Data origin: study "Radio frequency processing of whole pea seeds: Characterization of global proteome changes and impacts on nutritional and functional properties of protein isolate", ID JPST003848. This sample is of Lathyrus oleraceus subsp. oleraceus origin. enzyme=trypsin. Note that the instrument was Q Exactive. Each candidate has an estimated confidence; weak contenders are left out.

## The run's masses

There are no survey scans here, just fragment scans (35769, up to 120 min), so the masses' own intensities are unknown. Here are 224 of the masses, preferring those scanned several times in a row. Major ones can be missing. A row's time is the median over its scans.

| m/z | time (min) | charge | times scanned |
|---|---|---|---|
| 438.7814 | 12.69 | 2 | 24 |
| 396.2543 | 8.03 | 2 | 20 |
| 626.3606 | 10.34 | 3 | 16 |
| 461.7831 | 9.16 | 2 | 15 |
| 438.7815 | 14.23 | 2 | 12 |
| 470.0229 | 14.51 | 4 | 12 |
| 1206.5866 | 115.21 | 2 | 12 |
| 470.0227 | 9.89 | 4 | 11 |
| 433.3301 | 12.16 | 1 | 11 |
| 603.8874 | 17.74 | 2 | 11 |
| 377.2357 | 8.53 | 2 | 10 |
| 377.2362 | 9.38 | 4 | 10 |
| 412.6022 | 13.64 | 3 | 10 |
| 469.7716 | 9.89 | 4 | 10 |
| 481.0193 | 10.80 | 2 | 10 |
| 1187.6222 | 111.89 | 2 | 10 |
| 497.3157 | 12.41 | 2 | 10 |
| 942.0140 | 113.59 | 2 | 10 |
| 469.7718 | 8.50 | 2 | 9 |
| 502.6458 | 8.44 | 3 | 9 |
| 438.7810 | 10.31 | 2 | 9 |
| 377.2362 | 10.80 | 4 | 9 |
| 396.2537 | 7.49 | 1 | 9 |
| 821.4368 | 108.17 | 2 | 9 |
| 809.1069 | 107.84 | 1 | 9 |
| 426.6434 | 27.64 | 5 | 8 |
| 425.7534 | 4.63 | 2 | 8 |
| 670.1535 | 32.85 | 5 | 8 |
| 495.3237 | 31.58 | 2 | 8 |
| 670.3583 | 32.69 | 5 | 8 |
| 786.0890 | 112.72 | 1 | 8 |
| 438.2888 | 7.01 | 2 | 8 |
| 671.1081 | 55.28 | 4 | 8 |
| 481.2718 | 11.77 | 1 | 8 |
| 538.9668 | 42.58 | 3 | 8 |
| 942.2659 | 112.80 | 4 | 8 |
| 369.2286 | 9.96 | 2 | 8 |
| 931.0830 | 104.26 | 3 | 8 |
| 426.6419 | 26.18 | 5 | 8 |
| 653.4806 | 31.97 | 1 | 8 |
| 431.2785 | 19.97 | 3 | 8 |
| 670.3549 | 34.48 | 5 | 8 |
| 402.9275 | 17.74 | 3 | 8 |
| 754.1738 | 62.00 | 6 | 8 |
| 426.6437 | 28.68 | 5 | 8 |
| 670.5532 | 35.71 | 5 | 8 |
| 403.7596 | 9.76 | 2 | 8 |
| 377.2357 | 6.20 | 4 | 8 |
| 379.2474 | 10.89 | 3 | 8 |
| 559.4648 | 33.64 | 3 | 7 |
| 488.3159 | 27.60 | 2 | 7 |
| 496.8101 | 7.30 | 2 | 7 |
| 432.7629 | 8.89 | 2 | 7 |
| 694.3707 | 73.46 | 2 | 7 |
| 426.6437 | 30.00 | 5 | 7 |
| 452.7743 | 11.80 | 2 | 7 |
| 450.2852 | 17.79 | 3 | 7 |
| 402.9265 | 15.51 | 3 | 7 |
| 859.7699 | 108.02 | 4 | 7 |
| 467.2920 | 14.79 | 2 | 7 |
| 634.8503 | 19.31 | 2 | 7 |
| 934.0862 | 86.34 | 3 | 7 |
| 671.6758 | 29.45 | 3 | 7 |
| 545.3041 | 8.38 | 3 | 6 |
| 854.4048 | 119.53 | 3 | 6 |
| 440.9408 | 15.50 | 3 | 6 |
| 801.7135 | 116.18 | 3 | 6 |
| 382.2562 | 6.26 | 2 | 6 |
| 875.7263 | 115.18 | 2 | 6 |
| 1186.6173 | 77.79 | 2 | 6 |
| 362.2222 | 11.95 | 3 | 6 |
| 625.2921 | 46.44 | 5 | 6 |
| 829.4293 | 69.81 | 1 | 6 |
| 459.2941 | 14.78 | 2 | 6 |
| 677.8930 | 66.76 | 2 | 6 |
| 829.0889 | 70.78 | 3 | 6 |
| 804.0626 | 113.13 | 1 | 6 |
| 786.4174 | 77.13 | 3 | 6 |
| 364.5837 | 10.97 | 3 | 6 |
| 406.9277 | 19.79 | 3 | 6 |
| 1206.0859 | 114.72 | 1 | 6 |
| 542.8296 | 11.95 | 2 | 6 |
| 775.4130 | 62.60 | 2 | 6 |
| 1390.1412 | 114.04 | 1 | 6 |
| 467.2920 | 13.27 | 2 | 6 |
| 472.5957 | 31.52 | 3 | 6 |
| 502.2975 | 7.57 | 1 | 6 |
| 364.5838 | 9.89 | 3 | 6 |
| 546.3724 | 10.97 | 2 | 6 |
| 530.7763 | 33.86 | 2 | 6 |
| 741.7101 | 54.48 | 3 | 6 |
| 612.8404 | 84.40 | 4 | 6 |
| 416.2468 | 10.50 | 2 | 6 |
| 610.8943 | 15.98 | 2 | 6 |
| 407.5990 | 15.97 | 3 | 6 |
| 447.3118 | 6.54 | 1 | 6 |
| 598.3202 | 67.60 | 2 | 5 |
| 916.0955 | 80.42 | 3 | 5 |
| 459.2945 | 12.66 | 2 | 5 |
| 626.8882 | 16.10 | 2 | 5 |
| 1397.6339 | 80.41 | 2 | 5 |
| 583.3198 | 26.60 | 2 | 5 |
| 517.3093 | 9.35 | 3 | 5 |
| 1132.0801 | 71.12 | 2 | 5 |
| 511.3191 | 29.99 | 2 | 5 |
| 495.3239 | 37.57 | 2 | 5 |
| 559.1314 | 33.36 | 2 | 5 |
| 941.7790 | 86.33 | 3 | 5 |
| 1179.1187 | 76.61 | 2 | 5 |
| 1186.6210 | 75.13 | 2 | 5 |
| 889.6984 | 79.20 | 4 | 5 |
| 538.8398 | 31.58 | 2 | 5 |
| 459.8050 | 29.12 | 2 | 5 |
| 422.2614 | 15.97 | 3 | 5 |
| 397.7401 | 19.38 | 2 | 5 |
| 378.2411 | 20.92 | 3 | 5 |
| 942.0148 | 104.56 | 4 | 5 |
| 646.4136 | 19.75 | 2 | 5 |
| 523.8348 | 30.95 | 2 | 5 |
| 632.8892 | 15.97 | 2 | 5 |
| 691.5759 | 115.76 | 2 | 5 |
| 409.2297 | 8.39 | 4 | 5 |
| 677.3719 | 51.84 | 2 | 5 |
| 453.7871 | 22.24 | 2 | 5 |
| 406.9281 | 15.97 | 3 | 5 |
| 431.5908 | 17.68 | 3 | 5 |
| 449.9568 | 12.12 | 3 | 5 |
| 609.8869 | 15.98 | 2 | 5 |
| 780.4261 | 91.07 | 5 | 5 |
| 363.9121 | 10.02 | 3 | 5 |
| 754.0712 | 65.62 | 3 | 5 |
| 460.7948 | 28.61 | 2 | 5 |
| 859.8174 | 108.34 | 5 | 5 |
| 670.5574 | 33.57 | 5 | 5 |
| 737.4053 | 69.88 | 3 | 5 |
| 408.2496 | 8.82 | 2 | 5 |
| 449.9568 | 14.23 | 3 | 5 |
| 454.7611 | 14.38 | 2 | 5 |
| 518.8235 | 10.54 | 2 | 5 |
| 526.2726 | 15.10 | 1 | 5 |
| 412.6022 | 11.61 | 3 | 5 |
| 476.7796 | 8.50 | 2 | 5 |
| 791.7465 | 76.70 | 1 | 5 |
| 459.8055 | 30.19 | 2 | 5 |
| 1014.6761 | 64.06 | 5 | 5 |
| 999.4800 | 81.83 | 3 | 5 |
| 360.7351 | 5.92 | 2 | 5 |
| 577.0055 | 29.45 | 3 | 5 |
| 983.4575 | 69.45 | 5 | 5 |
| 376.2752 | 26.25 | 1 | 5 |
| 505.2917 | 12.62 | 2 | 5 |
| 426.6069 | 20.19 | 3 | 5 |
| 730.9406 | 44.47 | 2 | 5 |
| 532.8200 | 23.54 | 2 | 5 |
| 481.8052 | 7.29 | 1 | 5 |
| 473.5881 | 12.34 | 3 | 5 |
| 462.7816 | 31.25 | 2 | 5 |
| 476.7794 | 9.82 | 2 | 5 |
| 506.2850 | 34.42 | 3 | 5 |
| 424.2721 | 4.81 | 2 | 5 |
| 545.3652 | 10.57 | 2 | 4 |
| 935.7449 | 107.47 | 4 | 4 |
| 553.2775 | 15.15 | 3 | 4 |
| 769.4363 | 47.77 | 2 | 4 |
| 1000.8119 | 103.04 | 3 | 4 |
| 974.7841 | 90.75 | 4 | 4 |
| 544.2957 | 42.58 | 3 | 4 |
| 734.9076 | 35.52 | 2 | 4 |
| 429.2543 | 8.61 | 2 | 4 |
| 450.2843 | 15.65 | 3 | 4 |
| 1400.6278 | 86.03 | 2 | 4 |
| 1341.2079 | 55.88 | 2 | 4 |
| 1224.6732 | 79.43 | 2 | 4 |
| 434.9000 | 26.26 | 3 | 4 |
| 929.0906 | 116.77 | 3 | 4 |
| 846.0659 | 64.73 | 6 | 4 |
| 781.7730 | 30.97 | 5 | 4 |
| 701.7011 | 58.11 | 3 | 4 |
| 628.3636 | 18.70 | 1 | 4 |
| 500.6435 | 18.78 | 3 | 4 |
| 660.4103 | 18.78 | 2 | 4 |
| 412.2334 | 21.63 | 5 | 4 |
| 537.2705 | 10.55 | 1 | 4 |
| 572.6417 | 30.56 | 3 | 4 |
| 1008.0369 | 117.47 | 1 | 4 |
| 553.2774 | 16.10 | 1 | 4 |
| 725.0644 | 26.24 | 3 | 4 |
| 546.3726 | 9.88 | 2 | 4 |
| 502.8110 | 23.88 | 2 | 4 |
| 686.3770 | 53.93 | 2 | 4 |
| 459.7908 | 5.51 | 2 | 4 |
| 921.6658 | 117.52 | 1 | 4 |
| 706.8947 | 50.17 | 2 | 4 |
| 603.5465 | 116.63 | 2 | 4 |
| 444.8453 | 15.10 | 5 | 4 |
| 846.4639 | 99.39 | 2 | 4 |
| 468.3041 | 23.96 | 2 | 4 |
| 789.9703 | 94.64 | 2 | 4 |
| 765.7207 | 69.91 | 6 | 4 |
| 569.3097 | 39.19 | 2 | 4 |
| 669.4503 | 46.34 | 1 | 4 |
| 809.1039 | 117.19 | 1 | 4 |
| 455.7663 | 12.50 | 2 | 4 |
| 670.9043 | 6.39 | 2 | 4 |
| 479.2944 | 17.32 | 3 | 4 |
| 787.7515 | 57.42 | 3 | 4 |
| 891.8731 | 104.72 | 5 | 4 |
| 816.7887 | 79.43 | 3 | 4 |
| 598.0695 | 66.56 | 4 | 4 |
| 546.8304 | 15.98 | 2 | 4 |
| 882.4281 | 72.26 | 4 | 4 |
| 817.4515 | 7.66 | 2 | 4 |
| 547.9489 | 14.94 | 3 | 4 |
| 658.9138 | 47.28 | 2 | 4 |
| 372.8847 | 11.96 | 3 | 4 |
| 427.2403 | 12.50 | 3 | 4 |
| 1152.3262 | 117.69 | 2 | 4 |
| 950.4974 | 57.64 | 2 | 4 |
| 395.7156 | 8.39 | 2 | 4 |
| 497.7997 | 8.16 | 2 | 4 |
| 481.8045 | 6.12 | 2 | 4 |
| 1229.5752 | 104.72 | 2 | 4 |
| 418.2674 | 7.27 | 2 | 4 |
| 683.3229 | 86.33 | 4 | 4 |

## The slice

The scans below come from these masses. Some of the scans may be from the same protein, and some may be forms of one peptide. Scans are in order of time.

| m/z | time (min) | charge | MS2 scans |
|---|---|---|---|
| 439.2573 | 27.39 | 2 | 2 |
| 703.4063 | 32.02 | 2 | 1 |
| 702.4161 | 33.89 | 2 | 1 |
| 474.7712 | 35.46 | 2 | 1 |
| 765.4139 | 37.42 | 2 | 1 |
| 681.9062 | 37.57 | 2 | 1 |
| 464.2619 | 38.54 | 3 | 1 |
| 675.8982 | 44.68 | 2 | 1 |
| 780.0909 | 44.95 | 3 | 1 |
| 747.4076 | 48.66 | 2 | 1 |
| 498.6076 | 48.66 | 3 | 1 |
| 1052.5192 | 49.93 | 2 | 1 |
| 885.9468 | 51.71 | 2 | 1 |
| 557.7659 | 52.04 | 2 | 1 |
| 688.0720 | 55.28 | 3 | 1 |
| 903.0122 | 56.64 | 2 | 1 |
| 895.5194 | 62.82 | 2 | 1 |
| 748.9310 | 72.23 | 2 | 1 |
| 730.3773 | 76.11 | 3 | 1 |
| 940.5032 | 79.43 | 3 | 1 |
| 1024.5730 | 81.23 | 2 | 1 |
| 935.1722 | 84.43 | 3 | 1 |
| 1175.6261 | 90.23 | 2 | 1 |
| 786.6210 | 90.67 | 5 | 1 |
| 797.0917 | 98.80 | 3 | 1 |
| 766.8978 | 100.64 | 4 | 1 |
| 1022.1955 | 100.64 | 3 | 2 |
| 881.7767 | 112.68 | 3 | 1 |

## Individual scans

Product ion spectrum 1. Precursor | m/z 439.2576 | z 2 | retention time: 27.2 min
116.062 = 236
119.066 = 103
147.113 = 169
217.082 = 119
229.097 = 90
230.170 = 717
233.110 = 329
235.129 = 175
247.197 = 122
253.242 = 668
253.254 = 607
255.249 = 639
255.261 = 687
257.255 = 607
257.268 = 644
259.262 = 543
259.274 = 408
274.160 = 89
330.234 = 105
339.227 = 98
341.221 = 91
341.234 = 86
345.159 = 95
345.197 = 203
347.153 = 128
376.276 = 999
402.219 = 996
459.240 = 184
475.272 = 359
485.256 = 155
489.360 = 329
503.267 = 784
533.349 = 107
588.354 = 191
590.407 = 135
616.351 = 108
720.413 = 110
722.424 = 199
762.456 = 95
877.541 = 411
Marked peaks: no assignments
Best hit: unidentified

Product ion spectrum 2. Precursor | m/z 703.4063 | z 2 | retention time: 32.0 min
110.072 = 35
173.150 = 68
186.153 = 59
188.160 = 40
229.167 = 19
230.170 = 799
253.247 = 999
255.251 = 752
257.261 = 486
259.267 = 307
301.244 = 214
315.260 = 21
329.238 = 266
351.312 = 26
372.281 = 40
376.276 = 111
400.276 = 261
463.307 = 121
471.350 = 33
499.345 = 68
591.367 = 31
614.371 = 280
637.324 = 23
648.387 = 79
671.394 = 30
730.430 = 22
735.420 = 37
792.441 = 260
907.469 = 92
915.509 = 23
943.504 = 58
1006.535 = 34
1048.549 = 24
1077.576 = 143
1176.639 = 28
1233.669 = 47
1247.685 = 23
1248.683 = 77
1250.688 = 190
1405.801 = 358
Marked peaks: tag ion at 230.170; a1 at 301.244; b1 at 329.238; a2 at 372.281; y1 at 376.276; b2 at 400.276; y2 at 463.307; a3 at 471.350; b3 at 499.345; y3 at 591.367; b4 at 614.371; y4 at 648.387; b5 at 671.394; y5 at 735.420; y6 at 792.441; y7 at 907.469; a8 at 915.509; b8 at 943.504; y8 at 1006.535; y9 at 1077.576; p at 1405.801
Best hit: (tmt)-VAVDGSGQSK(tmt) [firm]

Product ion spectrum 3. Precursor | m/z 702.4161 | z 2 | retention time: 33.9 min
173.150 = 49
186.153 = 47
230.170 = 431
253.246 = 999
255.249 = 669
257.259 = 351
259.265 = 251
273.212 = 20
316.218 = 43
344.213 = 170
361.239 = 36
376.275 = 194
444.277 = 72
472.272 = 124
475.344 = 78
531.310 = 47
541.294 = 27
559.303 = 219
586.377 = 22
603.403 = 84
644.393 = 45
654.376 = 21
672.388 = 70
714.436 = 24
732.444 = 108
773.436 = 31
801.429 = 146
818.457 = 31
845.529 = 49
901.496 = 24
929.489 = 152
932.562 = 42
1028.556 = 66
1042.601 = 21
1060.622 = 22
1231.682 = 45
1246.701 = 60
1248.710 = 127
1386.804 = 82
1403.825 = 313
Marked peaks: tag ion at 230.170; a1 at 316.218; b1 at 344.213; y1 at 376.275; a2 at 444.277; b2 at 472.272; y2 at 475.344; a3 at 531.310; b3-H2O at 541.294; b3 at 559.303; y3-NH3 at 586.377; y3 at 603.403; a4 at 644.393; b4-H2O at 654.376; b4 at 672.388; y4-H2O at 714.436; y4 at 732.444; a5 at 773.436; b5 at 801.429; y5 at 845.529; a6 at 901.496; b6 at 929.489; y6 at 932.562; b7 at 1028.556; y7-H2O at 1042.601; y7 at 1060.622; p at 1403.825
Best hit: (tmt)-NQSIEQVK(tmt) [firm]

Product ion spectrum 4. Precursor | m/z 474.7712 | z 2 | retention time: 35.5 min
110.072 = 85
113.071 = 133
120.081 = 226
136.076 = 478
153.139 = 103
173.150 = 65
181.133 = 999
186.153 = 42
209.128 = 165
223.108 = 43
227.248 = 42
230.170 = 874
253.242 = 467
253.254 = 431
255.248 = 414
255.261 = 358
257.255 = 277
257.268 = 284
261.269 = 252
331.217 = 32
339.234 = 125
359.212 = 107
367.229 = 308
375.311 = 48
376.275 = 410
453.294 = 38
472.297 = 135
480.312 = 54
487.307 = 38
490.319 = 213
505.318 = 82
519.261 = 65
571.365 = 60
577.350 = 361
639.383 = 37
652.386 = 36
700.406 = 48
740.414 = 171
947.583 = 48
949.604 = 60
Marked peaks: no assignments
Best hit: unassigned

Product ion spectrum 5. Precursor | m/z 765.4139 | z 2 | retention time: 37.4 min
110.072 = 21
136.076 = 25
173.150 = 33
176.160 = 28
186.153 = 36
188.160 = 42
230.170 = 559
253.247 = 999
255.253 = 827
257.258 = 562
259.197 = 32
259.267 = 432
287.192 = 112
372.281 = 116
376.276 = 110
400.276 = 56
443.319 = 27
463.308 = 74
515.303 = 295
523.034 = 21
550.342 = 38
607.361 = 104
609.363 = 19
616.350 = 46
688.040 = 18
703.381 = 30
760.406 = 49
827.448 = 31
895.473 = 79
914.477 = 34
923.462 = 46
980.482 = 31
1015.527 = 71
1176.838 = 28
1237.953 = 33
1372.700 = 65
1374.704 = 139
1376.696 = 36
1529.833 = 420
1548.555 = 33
Marked peaks: immonium Y at 136.076; tag ion at 230.170; a1 at 259.197; b1 at 287.192; a2 at 372.281; y1 at 376.276; b2 at 400.276; y2 at 463.308; b3 at 515.303; y3 at 550.342; y4 at 607.361; b4 at 616.350; b5 at 703.381; b6 at 760.406; y6 at 827.448; a7 at 895.473; y7 at 914.477; b7 at 923.462; b8 at 980.482; y8 at 1015.527
Best hit: (tmt)-GIDTSGYGSSK(tmt) [firm]

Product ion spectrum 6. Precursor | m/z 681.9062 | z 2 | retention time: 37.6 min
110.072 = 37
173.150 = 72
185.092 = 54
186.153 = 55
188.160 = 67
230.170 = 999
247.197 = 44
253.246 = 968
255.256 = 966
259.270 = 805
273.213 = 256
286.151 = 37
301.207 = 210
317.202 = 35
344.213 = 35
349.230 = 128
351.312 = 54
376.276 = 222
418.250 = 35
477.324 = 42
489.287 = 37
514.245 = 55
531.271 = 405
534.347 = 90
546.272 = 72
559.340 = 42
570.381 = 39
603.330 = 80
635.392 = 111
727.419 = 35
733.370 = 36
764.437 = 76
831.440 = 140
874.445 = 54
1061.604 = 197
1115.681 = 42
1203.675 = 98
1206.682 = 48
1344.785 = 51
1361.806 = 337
Marked peaks: tag ion at 230.170; a1 at 273.213; b1 at 301.207; y1 at 376.276; y2 at 477.324; y3 at 534.347; y4 at 635.392; b5 at 727.419; y5 at 764.437; y8 at 1061.604; p at 1361.806
Best hit: (tmt)-APSIETGTK(tmt) isolated at M+1 [good]

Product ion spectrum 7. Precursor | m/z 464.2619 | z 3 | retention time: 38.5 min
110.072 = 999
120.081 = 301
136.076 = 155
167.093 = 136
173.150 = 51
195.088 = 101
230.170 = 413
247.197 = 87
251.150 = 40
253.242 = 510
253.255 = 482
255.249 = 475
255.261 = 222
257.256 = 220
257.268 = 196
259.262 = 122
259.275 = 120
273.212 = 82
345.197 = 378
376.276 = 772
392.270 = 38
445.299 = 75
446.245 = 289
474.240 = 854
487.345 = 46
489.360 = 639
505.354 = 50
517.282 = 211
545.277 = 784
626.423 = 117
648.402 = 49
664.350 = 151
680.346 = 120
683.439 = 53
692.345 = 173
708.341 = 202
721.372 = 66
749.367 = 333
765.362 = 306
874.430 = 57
Marked peaks: immonium H at 110.072; immonium F at 120.081; internal-GH-CO at 167.093; internal-GH at 195.088; tag ion at 230.170; internal-HL at 251.150; b1 at 345.197; y1 at 376.276; a2 at 446.245; b2 at 474.240; y2 at 489.360; y3 at 626.423; a4 at 680.346; y4 at 683.439; b4 at 708.341; b5 at 765.362
Best hit: (tmt)-DESFGHLK(tmt) [firm]

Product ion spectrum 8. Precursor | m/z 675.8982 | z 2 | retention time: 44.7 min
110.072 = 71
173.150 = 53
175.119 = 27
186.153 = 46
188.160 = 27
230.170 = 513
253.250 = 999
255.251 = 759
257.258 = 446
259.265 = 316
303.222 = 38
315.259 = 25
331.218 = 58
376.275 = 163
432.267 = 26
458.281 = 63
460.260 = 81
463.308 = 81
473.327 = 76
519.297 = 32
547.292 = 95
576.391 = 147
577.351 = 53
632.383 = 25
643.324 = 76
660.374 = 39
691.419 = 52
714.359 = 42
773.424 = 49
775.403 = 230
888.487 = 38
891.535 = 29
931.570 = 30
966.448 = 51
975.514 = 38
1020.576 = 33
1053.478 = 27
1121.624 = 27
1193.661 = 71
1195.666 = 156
Marked peaks: tag ion at 230.170; a1 at 303.222; b1 at 331.218; y1 at 376.275; a2 at 432.267; b2 at 460.260; y2 at 463.308; a3 at 519.297; b3 at 547.292; y3 at 576.391; a4 at 632.383; b4 at 660.374; y4 at 691.419; b5 at 775.403; b6 at 888.487; y6 at 891.535; b7 at 975.514; y7 at 1020.576
Best hit: (tmt)-TESIDLSK(tmt) [firm]

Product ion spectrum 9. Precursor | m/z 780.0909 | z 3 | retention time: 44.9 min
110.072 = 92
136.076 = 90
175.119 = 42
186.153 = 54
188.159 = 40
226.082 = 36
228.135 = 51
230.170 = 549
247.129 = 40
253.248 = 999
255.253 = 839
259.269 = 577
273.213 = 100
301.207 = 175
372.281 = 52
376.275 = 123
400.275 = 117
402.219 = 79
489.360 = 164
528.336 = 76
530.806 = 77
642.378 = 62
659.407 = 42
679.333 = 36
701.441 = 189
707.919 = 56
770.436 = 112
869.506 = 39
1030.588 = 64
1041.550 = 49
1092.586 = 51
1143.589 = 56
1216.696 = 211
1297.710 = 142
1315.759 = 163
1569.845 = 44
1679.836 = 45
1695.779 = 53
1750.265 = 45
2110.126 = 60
Marked peaks: immonium Y at 136.076; tag ion at 230.170; a1 at 273.213; b1 at 301.207; a2 at 372.281; y1 at 376.275; b2 at 400.275; y2 at 489.360; b3 at 528.336; b4 at 642.378; y4 at 701.441; b5 at 770.436; b6 at 869.506; b8 at 1041.550; y8 at 1297.710
Best hit: (tmt)-AVQNQVGDNYYRPDLK(tmt) [firm]

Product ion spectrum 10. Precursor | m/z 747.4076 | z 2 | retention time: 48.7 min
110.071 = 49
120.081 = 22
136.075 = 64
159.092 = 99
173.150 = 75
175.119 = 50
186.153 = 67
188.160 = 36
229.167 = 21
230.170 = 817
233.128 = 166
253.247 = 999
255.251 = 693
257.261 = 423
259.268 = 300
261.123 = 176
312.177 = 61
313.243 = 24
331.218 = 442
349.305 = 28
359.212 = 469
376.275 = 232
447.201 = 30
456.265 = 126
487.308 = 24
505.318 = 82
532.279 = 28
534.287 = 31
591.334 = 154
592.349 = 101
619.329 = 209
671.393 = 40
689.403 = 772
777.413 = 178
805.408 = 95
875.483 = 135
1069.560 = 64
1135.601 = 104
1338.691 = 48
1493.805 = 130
Marked peaks: immonium Y at 136.075; immonium W at 159.092; tag ion at 230.170; internal-PY-CO at 233.128; internal-PY at 261.123; a1 at 331.218; b1 at 359.212; y1 at 376.275; internal-PYW at 447.201; b2 at 456.265; y2-H2O at 487.308; y2 at 505.318; a3 at 591.334; y3 at 592.349; b3 at 619.329; y4-H2O at 671.393; y4 at 689.403; a4 at 777.413; b4 at 805.408; y5 at 875.483; y7 at 1135.601; p at 1493.805
Best hit: (tmt)-EPYWPSEK(tmt) [firm]

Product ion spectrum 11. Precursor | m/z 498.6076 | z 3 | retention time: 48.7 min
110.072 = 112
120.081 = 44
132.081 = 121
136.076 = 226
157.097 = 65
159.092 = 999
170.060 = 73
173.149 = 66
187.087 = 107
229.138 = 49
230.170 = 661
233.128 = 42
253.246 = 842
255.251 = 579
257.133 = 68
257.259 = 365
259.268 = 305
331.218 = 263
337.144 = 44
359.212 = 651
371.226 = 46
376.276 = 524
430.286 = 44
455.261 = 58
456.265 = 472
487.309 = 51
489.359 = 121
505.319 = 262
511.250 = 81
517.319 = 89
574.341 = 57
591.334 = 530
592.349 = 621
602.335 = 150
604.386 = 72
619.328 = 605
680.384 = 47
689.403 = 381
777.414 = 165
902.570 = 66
Same neutral mass as scan 10, at another charge and at about the same time. Recurring here: that scan's b1, b2, b3, y1, y2, y3 and y4.
Marked peaks: immonium Y at 136.076; immonium W at 159.092; tag ion at 230.170; a1 at 331.218; b1 at 359.212; y1 at 376.276; b2 at 456.265; y2-H2O at 487.309; y2 at 505.319; y3-H2O at 574.341; a3 at 591.334; y3 at 592.349; b3 at 619.328; y4 at 689.403
Best hit: (tmt)-EPYWPSEK(tmt) [firm]

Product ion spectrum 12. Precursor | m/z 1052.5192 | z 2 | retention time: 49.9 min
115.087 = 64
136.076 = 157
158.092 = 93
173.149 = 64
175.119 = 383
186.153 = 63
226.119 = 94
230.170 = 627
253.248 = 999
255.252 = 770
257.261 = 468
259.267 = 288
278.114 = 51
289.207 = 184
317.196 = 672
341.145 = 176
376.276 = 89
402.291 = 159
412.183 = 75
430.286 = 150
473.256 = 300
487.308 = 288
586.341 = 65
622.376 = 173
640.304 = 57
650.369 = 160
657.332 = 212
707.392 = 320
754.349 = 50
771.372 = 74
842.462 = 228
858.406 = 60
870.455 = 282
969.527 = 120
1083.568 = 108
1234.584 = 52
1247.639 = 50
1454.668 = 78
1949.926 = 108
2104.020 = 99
Marked peaks: immonium Y at 136.076; y1-NH3 at 158.092; y1 at 175.119; internal-PQ at 226.119; tag ion at 230.170; internal-NY at 278.114; a1 at 289.207; internal-PQD at 341.145; a2 at 402.291; internal-PQDA at 412.183; b2 at 430.286; b3 at 487.308; a4 at 622.376; y6-NH3 at 640.304; b4 at 650.369; y6 at 657.332; b5 at 707.392; y7-NH3 at 754.349; y7 at 771.372; a6 at 842.462; y8 at 858.406; b6 at 870.455; b7 at 969.527; b8 at 1083.568; y11 at 1234.584; y13 at 1454.668; p at 2104.020
Best hit: (tmt)-SLGYGYVNYSNPQDAAR [firm]

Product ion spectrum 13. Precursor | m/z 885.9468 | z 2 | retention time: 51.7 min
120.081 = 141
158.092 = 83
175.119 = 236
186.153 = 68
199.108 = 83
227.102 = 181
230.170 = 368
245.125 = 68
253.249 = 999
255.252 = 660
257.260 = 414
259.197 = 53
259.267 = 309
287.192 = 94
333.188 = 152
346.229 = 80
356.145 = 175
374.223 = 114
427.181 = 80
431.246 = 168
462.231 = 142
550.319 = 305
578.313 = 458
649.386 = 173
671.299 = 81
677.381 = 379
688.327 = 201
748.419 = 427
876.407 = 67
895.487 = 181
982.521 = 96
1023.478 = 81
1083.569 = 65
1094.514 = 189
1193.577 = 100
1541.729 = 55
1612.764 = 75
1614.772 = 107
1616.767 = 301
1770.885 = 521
Marked peaks: immonium F at 120.081; y1-NH3 at 158.092; y1 at 175.119; internal-TP at 199.108; internal-PE at 227.102; tag ion at 230.170; y2-NH3 at 245.125; a1 at 259.197; b1 at 287.192; y3 at 333.188; a2 at 346.229; internal-PEE at 356.145; b2 at 374.223; internal-PEEA at 427.181; b3 at 431.246; y4 at 462.231; a4 at 550.319; b4 at 578.313; a5 at 649.386; y6-NH3 at 671.299; b5 at 677.381; y6 at 688.327; b6 at 748.419; y8 at 876.407; b7 at 895.487; b8 at 982.521; y9 at 1023.478; b9 at 1083.569; y10 at 1094.514; y11 at 1193.577; p at 1770.885
Best hit: (tmt)-GSGFVAFSTPEEASR [firm]

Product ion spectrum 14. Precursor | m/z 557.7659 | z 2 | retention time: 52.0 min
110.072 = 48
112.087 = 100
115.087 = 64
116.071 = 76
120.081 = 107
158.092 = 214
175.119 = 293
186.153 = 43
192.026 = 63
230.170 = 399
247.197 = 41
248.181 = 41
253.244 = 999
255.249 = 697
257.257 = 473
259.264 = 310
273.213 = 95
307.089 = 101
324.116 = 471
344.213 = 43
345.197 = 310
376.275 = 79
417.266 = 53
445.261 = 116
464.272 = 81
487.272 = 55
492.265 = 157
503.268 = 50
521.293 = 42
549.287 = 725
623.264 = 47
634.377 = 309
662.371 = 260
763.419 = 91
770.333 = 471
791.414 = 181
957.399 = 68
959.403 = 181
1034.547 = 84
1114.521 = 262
Marked peaks: immonium R-NH3 at 112.087; immonium F at 120.081; y1-NH3 at 158.092; y1 at 175.119; tag ion at 230.170; y2-NH3 at 307.089; y2 at 324.116; b1 at 345.197; a2 at 464.272; b2 at 492.265; a3 at 521.293; b3 at 549.287; y5 at 623.264; a4 at 634.377; b4 at 662.371; a5 at 763.419; y6 at 770.333; b5 at 791.414; p at 1114.521
Best hit: [+229.1629]-DFGIEC[+45.9877]R [good]

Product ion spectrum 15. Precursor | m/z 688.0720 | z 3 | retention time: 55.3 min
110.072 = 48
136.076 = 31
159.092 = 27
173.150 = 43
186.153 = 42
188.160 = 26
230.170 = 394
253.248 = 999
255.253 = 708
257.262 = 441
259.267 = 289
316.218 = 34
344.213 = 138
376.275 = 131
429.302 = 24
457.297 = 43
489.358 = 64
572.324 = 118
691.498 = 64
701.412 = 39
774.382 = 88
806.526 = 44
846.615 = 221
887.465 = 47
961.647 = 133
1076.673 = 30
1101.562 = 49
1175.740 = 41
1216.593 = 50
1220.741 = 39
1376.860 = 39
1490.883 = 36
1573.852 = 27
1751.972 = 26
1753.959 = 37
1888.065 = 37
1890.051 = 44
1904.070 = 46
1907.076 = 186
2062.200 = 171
Marked peaks: tag ion at 230.170; a1 at 316.218; b1 at 344.213; y1 at 376.275; a2 at 429.302; b2 at 457.297; y2 at 489.358; b3 at 572.324; b5 at 774.382; y3 at 846.615; b6 at 887.465; y4 at 961.647; y5 at 1076.673; b8 at 1101.562; y6 at 1175.740; b9 at 1216.593; y9 at 1490.883; b10 at 1573.852; p at 2062.200
Best hit: (tmt)-NLDDSIVDDK(tmt)LK(tmt) [firm]

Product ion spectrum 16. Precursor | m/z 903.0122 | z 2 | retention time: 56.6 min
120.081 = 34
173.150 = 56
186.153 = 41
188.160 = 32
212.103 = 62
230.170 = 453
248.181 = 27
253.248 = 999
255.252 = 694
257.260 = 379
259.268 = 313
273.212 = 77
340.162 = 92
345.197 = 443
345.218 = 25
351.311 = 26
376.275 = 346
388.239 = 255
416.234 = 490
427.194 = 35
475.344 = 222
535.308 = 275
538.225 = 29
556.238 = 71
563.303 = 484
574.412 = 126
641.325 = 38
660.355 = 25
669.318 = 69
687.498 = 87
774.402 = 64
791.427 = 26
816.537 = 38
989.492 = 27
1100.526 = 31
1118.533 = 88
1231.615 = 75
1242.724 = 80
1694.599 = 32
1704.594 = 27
Marked peaks: immonium F at 120.081; internal-PN at 212.103; tag ion at 230.170; internal-PNQ at 340.162; b1 at 345.197; y1 at 376.275; a2 at 388.239; b2 at 416.234; internal-PNQS at 427.194; y2 at 475.344; a3 at 535.308; internal-PNQSE at 556.238; b3 at 563.303; y3 at 574.412; b4 at 660.355; internal-PNQSEL at 669.318; y4 at 687.498; b5 at 774.402; y5 at 816.537; b7 at 989.492; b8-H2O at 1100.526; b8 at 1118.533; b9 at 1231.615; y9 at 1242.724
Best hit: (tmt)-DAFPNQSELVVK(tmt) [firm]

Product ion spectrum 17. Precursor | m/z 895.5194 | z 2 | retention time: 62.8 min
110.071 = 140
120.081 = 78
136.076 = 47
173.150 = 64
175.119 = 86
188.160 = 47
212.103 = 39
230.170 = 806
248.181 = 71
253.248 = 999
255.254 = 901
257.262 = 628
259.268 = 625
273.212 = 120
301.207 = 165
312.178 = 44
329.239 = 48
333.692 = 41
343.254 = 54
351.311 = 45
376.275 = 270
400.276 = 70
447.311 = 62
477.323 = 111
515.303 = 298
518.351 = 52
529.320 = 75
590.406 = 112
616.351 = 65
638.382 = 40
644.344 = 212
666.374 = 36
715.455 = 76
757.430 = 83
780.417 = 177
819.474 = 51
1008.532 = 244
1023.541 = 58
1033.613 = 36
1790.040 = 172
Marked peaks: tag ion at 230.170; a1 at 273.212; b1 at 301.207; y1 at 376.275; b2 at 400.276; y2 at 477.323; b3 at 515.303; y3 at 590.406; a4 at 616.351; b4 at 644.344; b5 at 757.430; y5 at 819.474; y7 at 1033.613; p at 1790.040
Best hit: (tmt)-AVDEITLNDITK(tmt) [firm]

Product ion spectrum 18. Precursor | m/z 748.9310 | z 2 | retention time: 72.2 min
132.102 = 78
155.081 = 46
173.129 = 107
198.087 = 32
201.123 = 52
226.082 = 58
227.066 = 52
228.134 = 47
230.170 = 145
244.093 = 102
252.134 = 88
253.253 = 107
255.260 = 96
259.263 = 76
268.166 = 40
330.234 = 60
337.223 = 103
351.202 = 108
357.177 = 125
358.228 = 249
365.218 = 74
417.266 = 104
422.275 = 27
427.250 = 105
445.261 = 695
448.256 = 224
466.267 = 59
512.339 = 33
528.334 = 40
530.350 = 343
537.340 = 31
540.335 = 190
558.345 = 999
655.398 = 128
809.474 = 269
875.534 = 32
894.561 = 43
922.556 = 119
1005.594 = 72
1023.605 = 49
Marked peaks: y1 at 132.102; internal-PG at 155.081; internal-SL-CO at 173.129; internal-SL at 201.123; internal-VQ at 228.134; tag ion at 230.170; internal-QD at 244.093; internal-PPG at 252.134; internal-PGL at 268.166; a1 at 330.234; y3-H2O at 357.177; b1 at 358.228; internal-LPPG at 365.218; a2 at 417.266; b2-H2O at 427.250; b2 at 445.261; internal-PPGLT at 466.267; a3 at 530.350; b3-H2O at 540.335; b3 at 558.345; b4 at 655.398; b6 at 809.474; a7 at 894.561; b7 at 922.556; b8-H2O at 1005.594; b8 at 1023.605
Best hit: (tmt)-QSLPPGLTVQDL [firm]

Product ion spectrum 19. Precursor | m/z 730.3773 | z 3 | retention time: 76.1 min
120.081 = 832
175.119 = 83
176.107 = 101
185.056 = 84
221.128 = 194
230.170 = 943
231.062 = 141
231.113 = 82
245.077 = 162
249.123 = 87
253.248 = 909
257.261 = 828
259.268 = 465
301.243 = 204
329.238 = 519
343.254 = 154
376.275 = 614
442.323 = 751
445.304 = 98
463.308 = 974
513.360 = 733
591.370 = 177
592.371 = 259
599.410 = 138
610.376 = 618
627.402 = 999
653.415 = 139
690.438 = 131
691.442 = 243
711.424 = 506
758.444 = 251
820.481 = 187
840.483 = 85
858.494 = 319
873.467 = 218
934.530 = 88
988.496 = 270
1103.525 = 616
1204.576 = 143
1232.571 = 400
Marked peaks: immonium F at 120.081; internal-FT-CO at 221.128; tag ion at 230.170; internal-DD at 231.062; internal-FT-H2O at 231.113; internal-DE at 245.077; internal-FT at 249.123; a1 at 301.243; b1 at 329.238; y1 at 376.275; b2 at 442.323; y2 at 463.308; b3 at 513.360; y3-H2O at 592.371; a4 at 599.410; y3 at 610.376; b4 at 627.402; y4 at 711.424; b5 at 758.444; y5-H2O at 840.483; y5 at 858.494; b6 at 873.467; b7 at 988.496; b8 at 1103.525; a9 at 1204.576; b9 at 1232.571
Best hit: (tmt)-VLANMDDDEVFTFSK(tmt) [firm]

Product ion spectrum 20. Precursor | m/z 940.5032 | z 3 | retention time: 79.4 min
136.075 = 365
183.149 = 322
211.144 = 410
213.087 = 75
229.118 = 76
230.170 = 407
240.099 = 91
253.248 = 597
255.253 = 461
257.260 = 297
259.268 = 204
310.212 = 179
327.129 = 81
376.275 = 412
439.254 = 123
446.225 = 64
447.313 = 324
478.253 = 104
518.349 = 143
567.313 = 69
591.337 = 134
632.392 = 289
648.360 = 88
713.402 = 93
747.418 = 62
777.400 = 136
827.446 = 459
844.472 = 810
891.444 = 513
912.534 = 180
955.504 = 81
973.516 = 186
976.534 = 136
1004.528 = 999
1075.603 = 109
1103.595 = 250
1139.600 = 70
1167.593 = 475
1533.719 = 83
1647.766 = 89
Marked peaks: immonium Y at 136.075; internal-PL-CO at 183.149; internal-PL at 211.144; internal-PD at 213.087; internal-VE at 229.118; tag ion at 230.170; internal-PLV at 310.212; internal-PDN at 327.129; y1 at 376.275; internal-PLVE at 439.254; y2 at 447.313; b2 at 478.253; y3 at 518.349; internal-PLVEQ at 567.313; b3 at 591.337; y4 at 632.392; b4 at 648.360; b5-CH4SO at 713.402; y5 at 747.418; b5 at 777.400; y6-NH3 at 827.446; y6 at 844.472; b6 at 891.444; y7-H2O at 955.504; y7 at 973.516; a7 at 976.534; b7 at 1004.528; b8-CH4SO at 1103.595; a8 at 1139.600; b8 at 1167.593
Best hit: (tmt)-TM(ox)LGENLYPLVEQLEPDNAAK(tmt) [firm]

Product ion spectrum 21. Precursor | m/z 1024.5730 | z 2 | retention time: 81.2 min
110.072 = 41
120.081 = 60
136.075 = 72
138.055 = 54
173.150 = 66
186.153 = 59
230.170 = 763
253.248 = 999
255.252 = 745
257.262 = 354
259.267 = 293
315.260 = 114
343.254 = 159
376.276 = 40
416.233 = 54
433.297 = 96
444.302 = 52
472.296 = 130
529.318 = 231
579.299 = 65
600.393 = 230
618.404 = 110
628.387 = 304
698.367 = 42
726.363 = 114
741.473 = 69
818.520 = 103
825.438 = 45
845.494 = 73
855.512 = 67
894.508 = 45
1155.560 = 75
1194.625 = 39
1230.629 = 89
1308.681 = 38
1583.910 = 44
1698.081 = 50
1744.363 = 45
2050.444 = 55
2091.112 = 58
Marked peaks: tag ion at 230.170; a1 at 315.260; b1 at 343.254; a2 at 444.302; b2 at 472.296; b3 at 529.318; y3-H2O at 600.393; y3 at 618.404; b4 at 628.387; b5 at 741.473; y5 at 818.520; b6 at 855.512; b12^2 at 894.508; b9 at 1230.629
Best hit: (tmt)-LEGVINEMDSIK(tmt)LE [firm]

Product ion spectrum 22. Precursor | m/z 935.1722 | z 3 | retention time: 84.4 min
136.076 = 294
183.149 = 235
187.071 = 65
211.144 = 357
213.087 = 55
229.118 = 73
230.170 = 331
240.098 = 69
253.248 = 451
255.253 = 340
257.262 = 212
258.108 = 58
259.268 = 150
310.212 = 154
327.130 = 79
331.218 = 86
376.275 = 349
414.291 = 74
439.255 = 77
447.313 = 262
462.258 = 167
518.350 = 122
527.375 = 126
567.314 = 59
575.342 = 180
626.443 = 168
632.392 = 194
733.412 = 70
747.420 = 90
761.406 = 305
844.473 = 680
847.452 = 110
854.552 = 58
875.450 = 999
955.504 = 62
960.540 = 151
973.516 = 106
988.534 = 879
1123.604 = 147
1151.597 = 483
Relative to scan 20, the neutral mass is about 15.99 Da lighter. The peaks in common include scan 20's y1, y2, y3, y4, y5, y6 and y7. Shifted by that mass: that scan's b2 to 462.258, b3 to 575.342, b5 to 761.406, b6 to 875.450, b7 to 988.534.
Marked peaks: immonium Y at 136.076; internal-PL-CO at 183.149; internal-GE at 187.071; internal-PL at 211.144; internal-PD at 213.087; internal-VE at 229.118; tag ion at 230.170; internal-EQ-H2O at 240.098; internal-EQ at 258.108; internal-PLV at 310.212; internal-PDN at 327.130; b1 at 331.218; y1 at 376.275; internal-PLVE at 439.255; y2 at 447.313; b2 at 462.258; y3 at 518.350; internal-PLVEQ at 567.314; b3 at 575.342; y4 at 632.392; a5 at 733.412; y5 at 747.420; b5 at 761.406; y6 at 844.473; a6 at 847.452; b6 at 875.450; y7-H2O at 955.504; a7 at 960.540; y7 at 973.516; b7 at 988.534; a8 at 1123.604; b8 at 1151.597
Best hit: (tmt)-TMLGENLYPLVEQLEPDNAAK(tmt) [firm]

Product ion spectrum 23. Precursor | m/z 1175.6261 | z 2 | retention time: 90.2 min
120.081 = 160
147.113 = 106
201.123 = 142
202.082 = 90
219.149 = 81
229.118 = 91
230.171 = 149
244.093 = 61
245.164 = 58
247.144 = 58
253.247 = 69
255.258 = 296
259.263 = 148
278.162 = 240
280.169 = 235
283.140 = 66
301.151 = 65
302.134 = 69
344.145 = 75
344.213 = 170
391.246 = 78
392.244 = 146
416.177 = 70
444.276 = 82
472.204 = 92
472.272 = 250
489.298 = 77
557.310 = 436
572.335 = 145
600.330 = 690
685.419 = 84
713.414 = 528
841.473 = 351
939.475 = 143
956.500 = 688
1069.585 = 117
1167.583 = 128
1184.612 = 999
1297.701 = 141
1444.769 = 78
Marked peaks: immonium F at 120.081; tag ion at 230.171; internal-DEV at 344.145; b1 at 344.213; b6-NH3 at 841.473; b9 at 1069.585; b10-NH3 at 1167.583; b10 at 1184.612
Best hit: (tmt)-NVTSNLGPGDEVEIFVAFGR [speculative]

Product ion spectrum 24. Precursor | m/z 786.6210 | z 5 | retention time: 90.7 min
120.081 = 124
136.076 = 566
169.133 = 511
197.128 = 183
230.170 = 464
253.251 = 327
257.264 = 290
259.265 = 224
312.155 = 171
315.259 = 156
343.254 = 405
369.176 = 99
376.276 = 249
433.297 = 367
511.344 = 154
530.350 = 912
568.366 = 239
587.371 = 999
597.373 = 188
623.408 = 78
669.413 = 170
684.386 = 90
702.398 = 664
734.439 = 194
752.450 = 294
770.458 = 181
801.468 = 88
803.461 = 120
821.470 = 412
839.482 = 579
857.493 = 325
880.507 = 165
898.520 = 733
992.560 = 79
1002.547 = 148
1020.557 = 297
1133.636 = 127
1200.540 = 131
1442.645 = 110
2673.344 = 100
Marked peaks: immonium F at 120.081; tag ion at 230.170; y1 at 376.276; b4-NH3 at 684.386; b7 at 1002.547; y8 at 1133.636
Best hit: (tmt)-ETIQGMIEVGM(ox)GGVK(tmt)FEMPSQAVETVEAEK(tmt) isolated at M+1 [speculative] / (tmt)-ETIQGMIEVGMGGVK(tmt)FEM(ox)PSQAVETVEAEK(tmt) isolated at M+1 [speculative] / (tmt)-PSTLPNQGVIDDPNDAWTSLLPQSSK(tmt)FWK(tmt) [speculative] / (tmt)-ETIQGMIEVGMGGVK(tmt)FEMP(ox)SQAVETVEAEK(tmt) isolated at M+1 [speculative]

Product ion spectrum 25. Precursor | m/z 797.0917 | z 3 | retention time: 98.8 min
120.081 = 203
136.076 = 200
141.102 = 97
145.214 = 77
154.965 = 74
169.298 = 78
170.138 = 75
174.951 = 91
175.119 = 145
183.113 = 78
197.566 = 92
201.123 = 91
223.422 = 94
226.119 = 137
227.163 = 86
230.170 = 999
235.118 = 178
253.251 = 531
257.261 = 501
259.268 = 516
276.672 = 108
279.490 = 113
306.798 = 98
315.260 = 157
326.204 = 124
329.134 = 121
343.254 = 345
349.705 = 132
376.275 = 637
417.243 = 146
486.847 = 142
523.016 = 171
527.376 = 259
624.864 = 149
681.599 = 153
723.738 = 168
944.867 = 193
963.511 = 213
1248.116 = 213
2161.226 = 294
Marked peaks: no assignments
Best hit: no confident match

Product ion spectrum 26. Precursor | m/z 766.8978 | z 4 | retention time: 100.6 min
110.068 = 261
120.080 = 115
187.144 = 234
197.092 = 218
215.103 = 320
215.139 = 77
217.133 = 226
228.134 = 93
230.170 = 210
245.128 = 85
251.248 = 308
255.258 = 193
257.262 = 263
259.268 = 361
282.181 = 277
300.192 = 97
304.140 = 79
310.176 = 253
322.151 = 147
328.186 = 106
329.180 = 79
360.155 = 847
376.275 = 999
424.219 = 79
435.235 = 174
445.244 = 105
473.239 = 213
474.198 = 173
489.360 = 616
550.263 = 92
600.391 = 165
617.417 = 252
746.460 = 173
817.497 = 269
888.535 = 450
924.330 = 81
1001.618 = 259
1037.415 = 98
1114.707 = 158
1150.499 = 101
Marked peaks: immonium F at 120.080; internal-TI-CO at 187.144; b2-H2O at 197.092; b2 at 215.103; internal-TI at 215.139; internal-PF-CO at 217.133; internal-IN at 228.134; tag ion at 230.170; internal-PF at 245.128; a3 at 300.192; internal-PSH-H2O at 304.140; b3-H2O at 310.176; internal-PSH at 322.151; b3 at 328.186; internal-TIN at 329.180; internal-PFD at 360.155; y1 at 376.275; b4-H2O at 424.219; internal-PSHL at 435.235; internal-PFDL at 473.239; internal-NPFD at 474.198; y2 at 489.360; y3-NH3 at 600.391; y3 at 617.417; y4 at 746.460; y5 at 817.497; y6 at 888.535; y7 at 1001.618; y8 at 1114.707
Best hit: (ac)-ATINPFDLLGDDAEDPSHLIAAEQLK(tmt) [good]

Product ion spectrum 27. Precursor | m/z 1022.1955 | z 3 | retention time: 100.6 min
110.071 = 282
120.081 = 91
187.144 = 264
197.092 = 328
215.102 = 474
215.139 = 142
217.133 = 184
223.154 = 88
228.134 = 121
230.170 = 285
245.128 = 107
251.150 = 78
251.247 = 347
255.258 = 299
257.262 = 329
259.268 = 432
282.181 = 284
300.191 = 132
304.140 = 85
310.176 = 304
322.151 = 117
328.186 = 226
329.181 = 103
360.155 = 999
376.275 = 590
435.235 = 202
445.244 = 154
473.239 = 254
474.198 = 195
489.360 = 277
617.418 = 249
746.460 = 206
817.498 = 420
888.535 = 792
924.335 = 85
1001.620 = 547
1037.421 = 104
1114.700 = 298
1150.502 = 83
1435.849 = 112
Same neutral mass as scan 26, in a different charge state and at about the same time. Shared peaks include scan 26's y1, y2, y3, y4, y5, y6, y7 and y8.
Marked peaks: immonium H at 110.071; immonium F at 120.081; internal-TI-CO at 187.144; b2-H2O at 197.092; b2 at 215.102; internal-TI at 215.139; internal-PF-CO at 217.133; internal-HL-CO at 223.154; internal-IN at 228.134; tag ion at 230.170; internal-PF at 245.128; internal-HL at 251.150; a3 at 300.191; internal-PSH-H2O at 304.140; b3-H2O at 310.176; internal-PSH at 322.151; b3 at 328.186; internal-TIN at 329.181; internal-PFD at 360.155; y1 at 376.275; internal-PSHL at 435.235; internal-PFDL at 473.239; internal-NPFD at 474.198; y2 at 489.360; y3 at 617.418; y4 at 746.460; y5 at 817.498; y6 at 888.535; y7 at 1001.620; y8 at 1114.700; y11 at 1435.849
Best hit: (ac)-ATINPFDLLGDDAEDPSHLIAAEQLK(tmt) [good]

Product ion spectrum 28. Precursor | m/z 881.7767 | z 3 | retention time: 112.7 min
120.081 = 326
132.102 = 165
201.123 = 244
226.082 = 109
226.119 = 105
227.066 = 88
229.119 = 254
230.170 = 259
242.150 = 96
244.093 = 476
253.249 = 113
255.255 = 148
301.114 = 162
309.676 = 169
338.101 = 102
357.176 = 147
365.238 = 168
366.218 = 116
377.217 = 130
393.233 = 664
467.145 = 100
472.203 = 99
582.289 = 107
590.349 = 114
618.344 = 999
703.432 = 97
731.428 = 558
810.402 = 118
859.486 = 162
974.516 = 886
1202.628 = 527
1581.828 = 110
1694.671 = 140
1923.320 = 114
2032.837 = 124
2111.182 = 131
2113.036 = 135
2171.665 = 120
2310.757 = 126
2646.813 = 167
Marked peaks: no assignments
Best hit: unassigned

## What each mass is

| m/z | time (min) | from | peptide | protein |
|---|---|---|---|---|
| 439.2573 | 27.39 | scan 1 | unlabelled | - |
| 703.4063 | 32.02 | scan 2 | (tmt)-VAVDGSGQSK(tmt) | Polyadenylate-binding protein (A0A9D4VN47) |
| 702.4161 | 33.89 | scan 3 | (tmt)-NQSIEQVK(tmt) | Succinate--CoA ligase [ADP-forming] subunit beta, mitochondrial (A0A9D4W4K5) |
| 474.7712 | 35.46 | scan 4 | unlabelled | - |
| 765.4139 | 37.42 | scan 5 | (tmt)-GIDTSGYGSSK(tmt) | NAD-dependent epimerase/dehydratase domain-containing protein (A0A9D4WA96) |
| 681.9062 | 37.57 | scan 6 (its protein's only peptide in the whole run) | (tmt)-APSIETGTK(tmt) isolated at M+1 | THO complex subunit 4A (A0A9D4VV41) (rests on one peptide) |
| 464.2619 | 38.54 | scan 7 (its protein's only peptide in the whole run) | (tmt)-DESFGHLK(tmt) | Lipoxygenase (A0A9D4XP66) (rests on one peptide) |
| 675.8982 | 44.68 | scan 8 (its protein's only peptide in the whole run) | (tmt)-TESIDLSK(tmt) | Heat shock 70 kDa protein, mitochondrial (A0A9D5H182) (rests on one peptide) |
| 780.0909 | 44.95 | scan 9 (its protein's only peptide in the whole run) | (tmt)-AVQNQVGDNYYRPDLK(tmt) | 60S ribosomal protein L28-2 (A0A9D4XQ49) (rests on one peptide) |
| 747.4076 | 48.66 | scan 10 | (tmt)-EPYWPSEK(tmt) | NAD-dependent epimerase/dehydratase domain-containing protein (A0A9D4WA96) |
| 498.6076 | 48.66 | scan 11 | (tmt)-EPYWPSEK(tmt) | NAD-dependent epimerase/dehydratase domain-containing protein (A0A9D4WA96) |
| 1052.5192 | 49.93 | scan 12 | (tmt)-SLGYGYVNYSNPQDAAR | Polyadenylate-binding protein (A0A9D4VN47) |
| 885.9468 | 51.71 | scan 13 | (tmt)-GSGFVAFSTPEEASR | Polyadenylate-binding protein (A0A9D4VN47) |
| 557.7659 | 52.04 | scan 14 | [+229.1629]-DFGIEC[+45.9877]R | NAD-dependent epimerase/dehydratase domain-containing protein (A0A9D4WA96) |
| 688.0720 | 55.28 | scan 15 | (tmt)-NLDDSIVDDK(tmt)LK(tmt) | Polyadenylate-binding protein (A0A9D4VN47) |
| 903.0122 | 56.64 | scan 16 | (tmt)-DAFPNQSELVVK(tmt) | Succinate--CoA ligase [ADP-forming] subunit beta, mitochondrial (A0A9D4W4K5) |
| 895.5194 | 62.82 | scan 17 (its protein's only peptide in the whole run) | (tmt)-AVDEITLNDITK(tmt) | Complex III subunit II (A0A9D4XLW6) (rests on one peptide) |
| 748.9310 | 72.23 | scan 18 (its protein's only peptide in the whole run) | (tmt)-QSLPPGLTVQDL | 60S ribosomal protein L38-1 (A0A9D4ZVH2) (rests on one peptide) |
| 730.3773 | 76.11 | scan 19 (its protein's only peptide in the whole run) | (tmt)-VLANMDDDEVFTFSK(tmt) | Pyridoxal 5'-phosphate synthase subunit PDX1.3 (A0A9D5BPZ4) (rests on one peptide) |
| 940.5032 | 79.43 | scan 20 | (tmt)-TM(ox)LGENLYPLVEQLEPDNAAK(tmt) | Polyadenylate-binding protein (A0A9D4VN47) |
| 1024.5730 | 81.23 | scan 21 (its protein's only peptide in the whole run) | (tmt)-LEGVINEMDSIK(tmt)LE | Eukaryotic translation initiation factor 3 subunit L (A0A9D5ACW5) (rests on one peptide) |
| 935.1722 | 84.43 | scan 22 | (tmt)-TMLGENLYPLVEQLEPDNAAK(tmt) | Polyadenylate-binding protein (A0A9D4VN47) |
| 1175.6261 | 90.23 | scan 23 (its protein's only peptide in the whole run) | (tmt)-NVTSNLGPGDEVEIFVAFGR (only a guess) | TIR domain-containing protein (A0A9D4XMB2), if the peptide is right (rests on one peptide) |
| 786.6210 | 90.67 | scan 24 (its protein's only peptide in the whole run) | (tmt)-ETIQGMIEVGM(ox)GGVK(tmt)FEMPSQAVETVEAEK(tmt) isolated at M+1 (only a guess) | Uncharacterized protein (A0A9D5BB73), if the peptide is right (rests on one peptide) |
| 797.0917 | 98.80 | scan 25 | unlabelled | - |
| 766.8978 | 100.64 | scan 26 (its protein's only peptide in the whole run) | (ac)-ATINPFDLLGDDAEDPSHLIAAEQLK(tmt) | Hyaluronan/mRNA-binding protein domain-containing protein (A0A9D5AT22) (rests on one peptide) |
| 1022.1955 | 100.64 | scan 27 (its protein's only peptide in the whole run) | (ac)-ATINPFDLLGDDAEDPSHLIAAEQLK(tmt) | Hyaluronan/mRNA-binding protein domain-containing protein (A0A9D5AT22) (rests on one peptide) |
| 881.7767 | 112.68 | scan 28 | unlabelled | - |

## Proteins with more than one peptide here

- Scans 2, 12, 13, 15, 20 and 22: 5 peptides of Polyadenylate-binding protein (KIW84_073253, A0A9D4VN47). These scans cover residues 78-94, 157-166, 326-337, 361-375 and 578-598 of its 658 residues.
- Scans 3 and 16: 2 peptides of Succinate--CoA ligase [ADP-forming] subunit beta, mitochondrial (KIW84_061735, A0A9D4W4K5). These scans cover residues 64-75 and 210-217 of its 421 residues.
- Scans 5, 10, 11 and 14: 3 peptides of NAD-dependent epimerase/dehydratase domain-containing protein (KIW84_063948, A0A9D4WA96). These scans cover residues 191-198, 362-368 and 518-528 of its 551 residues.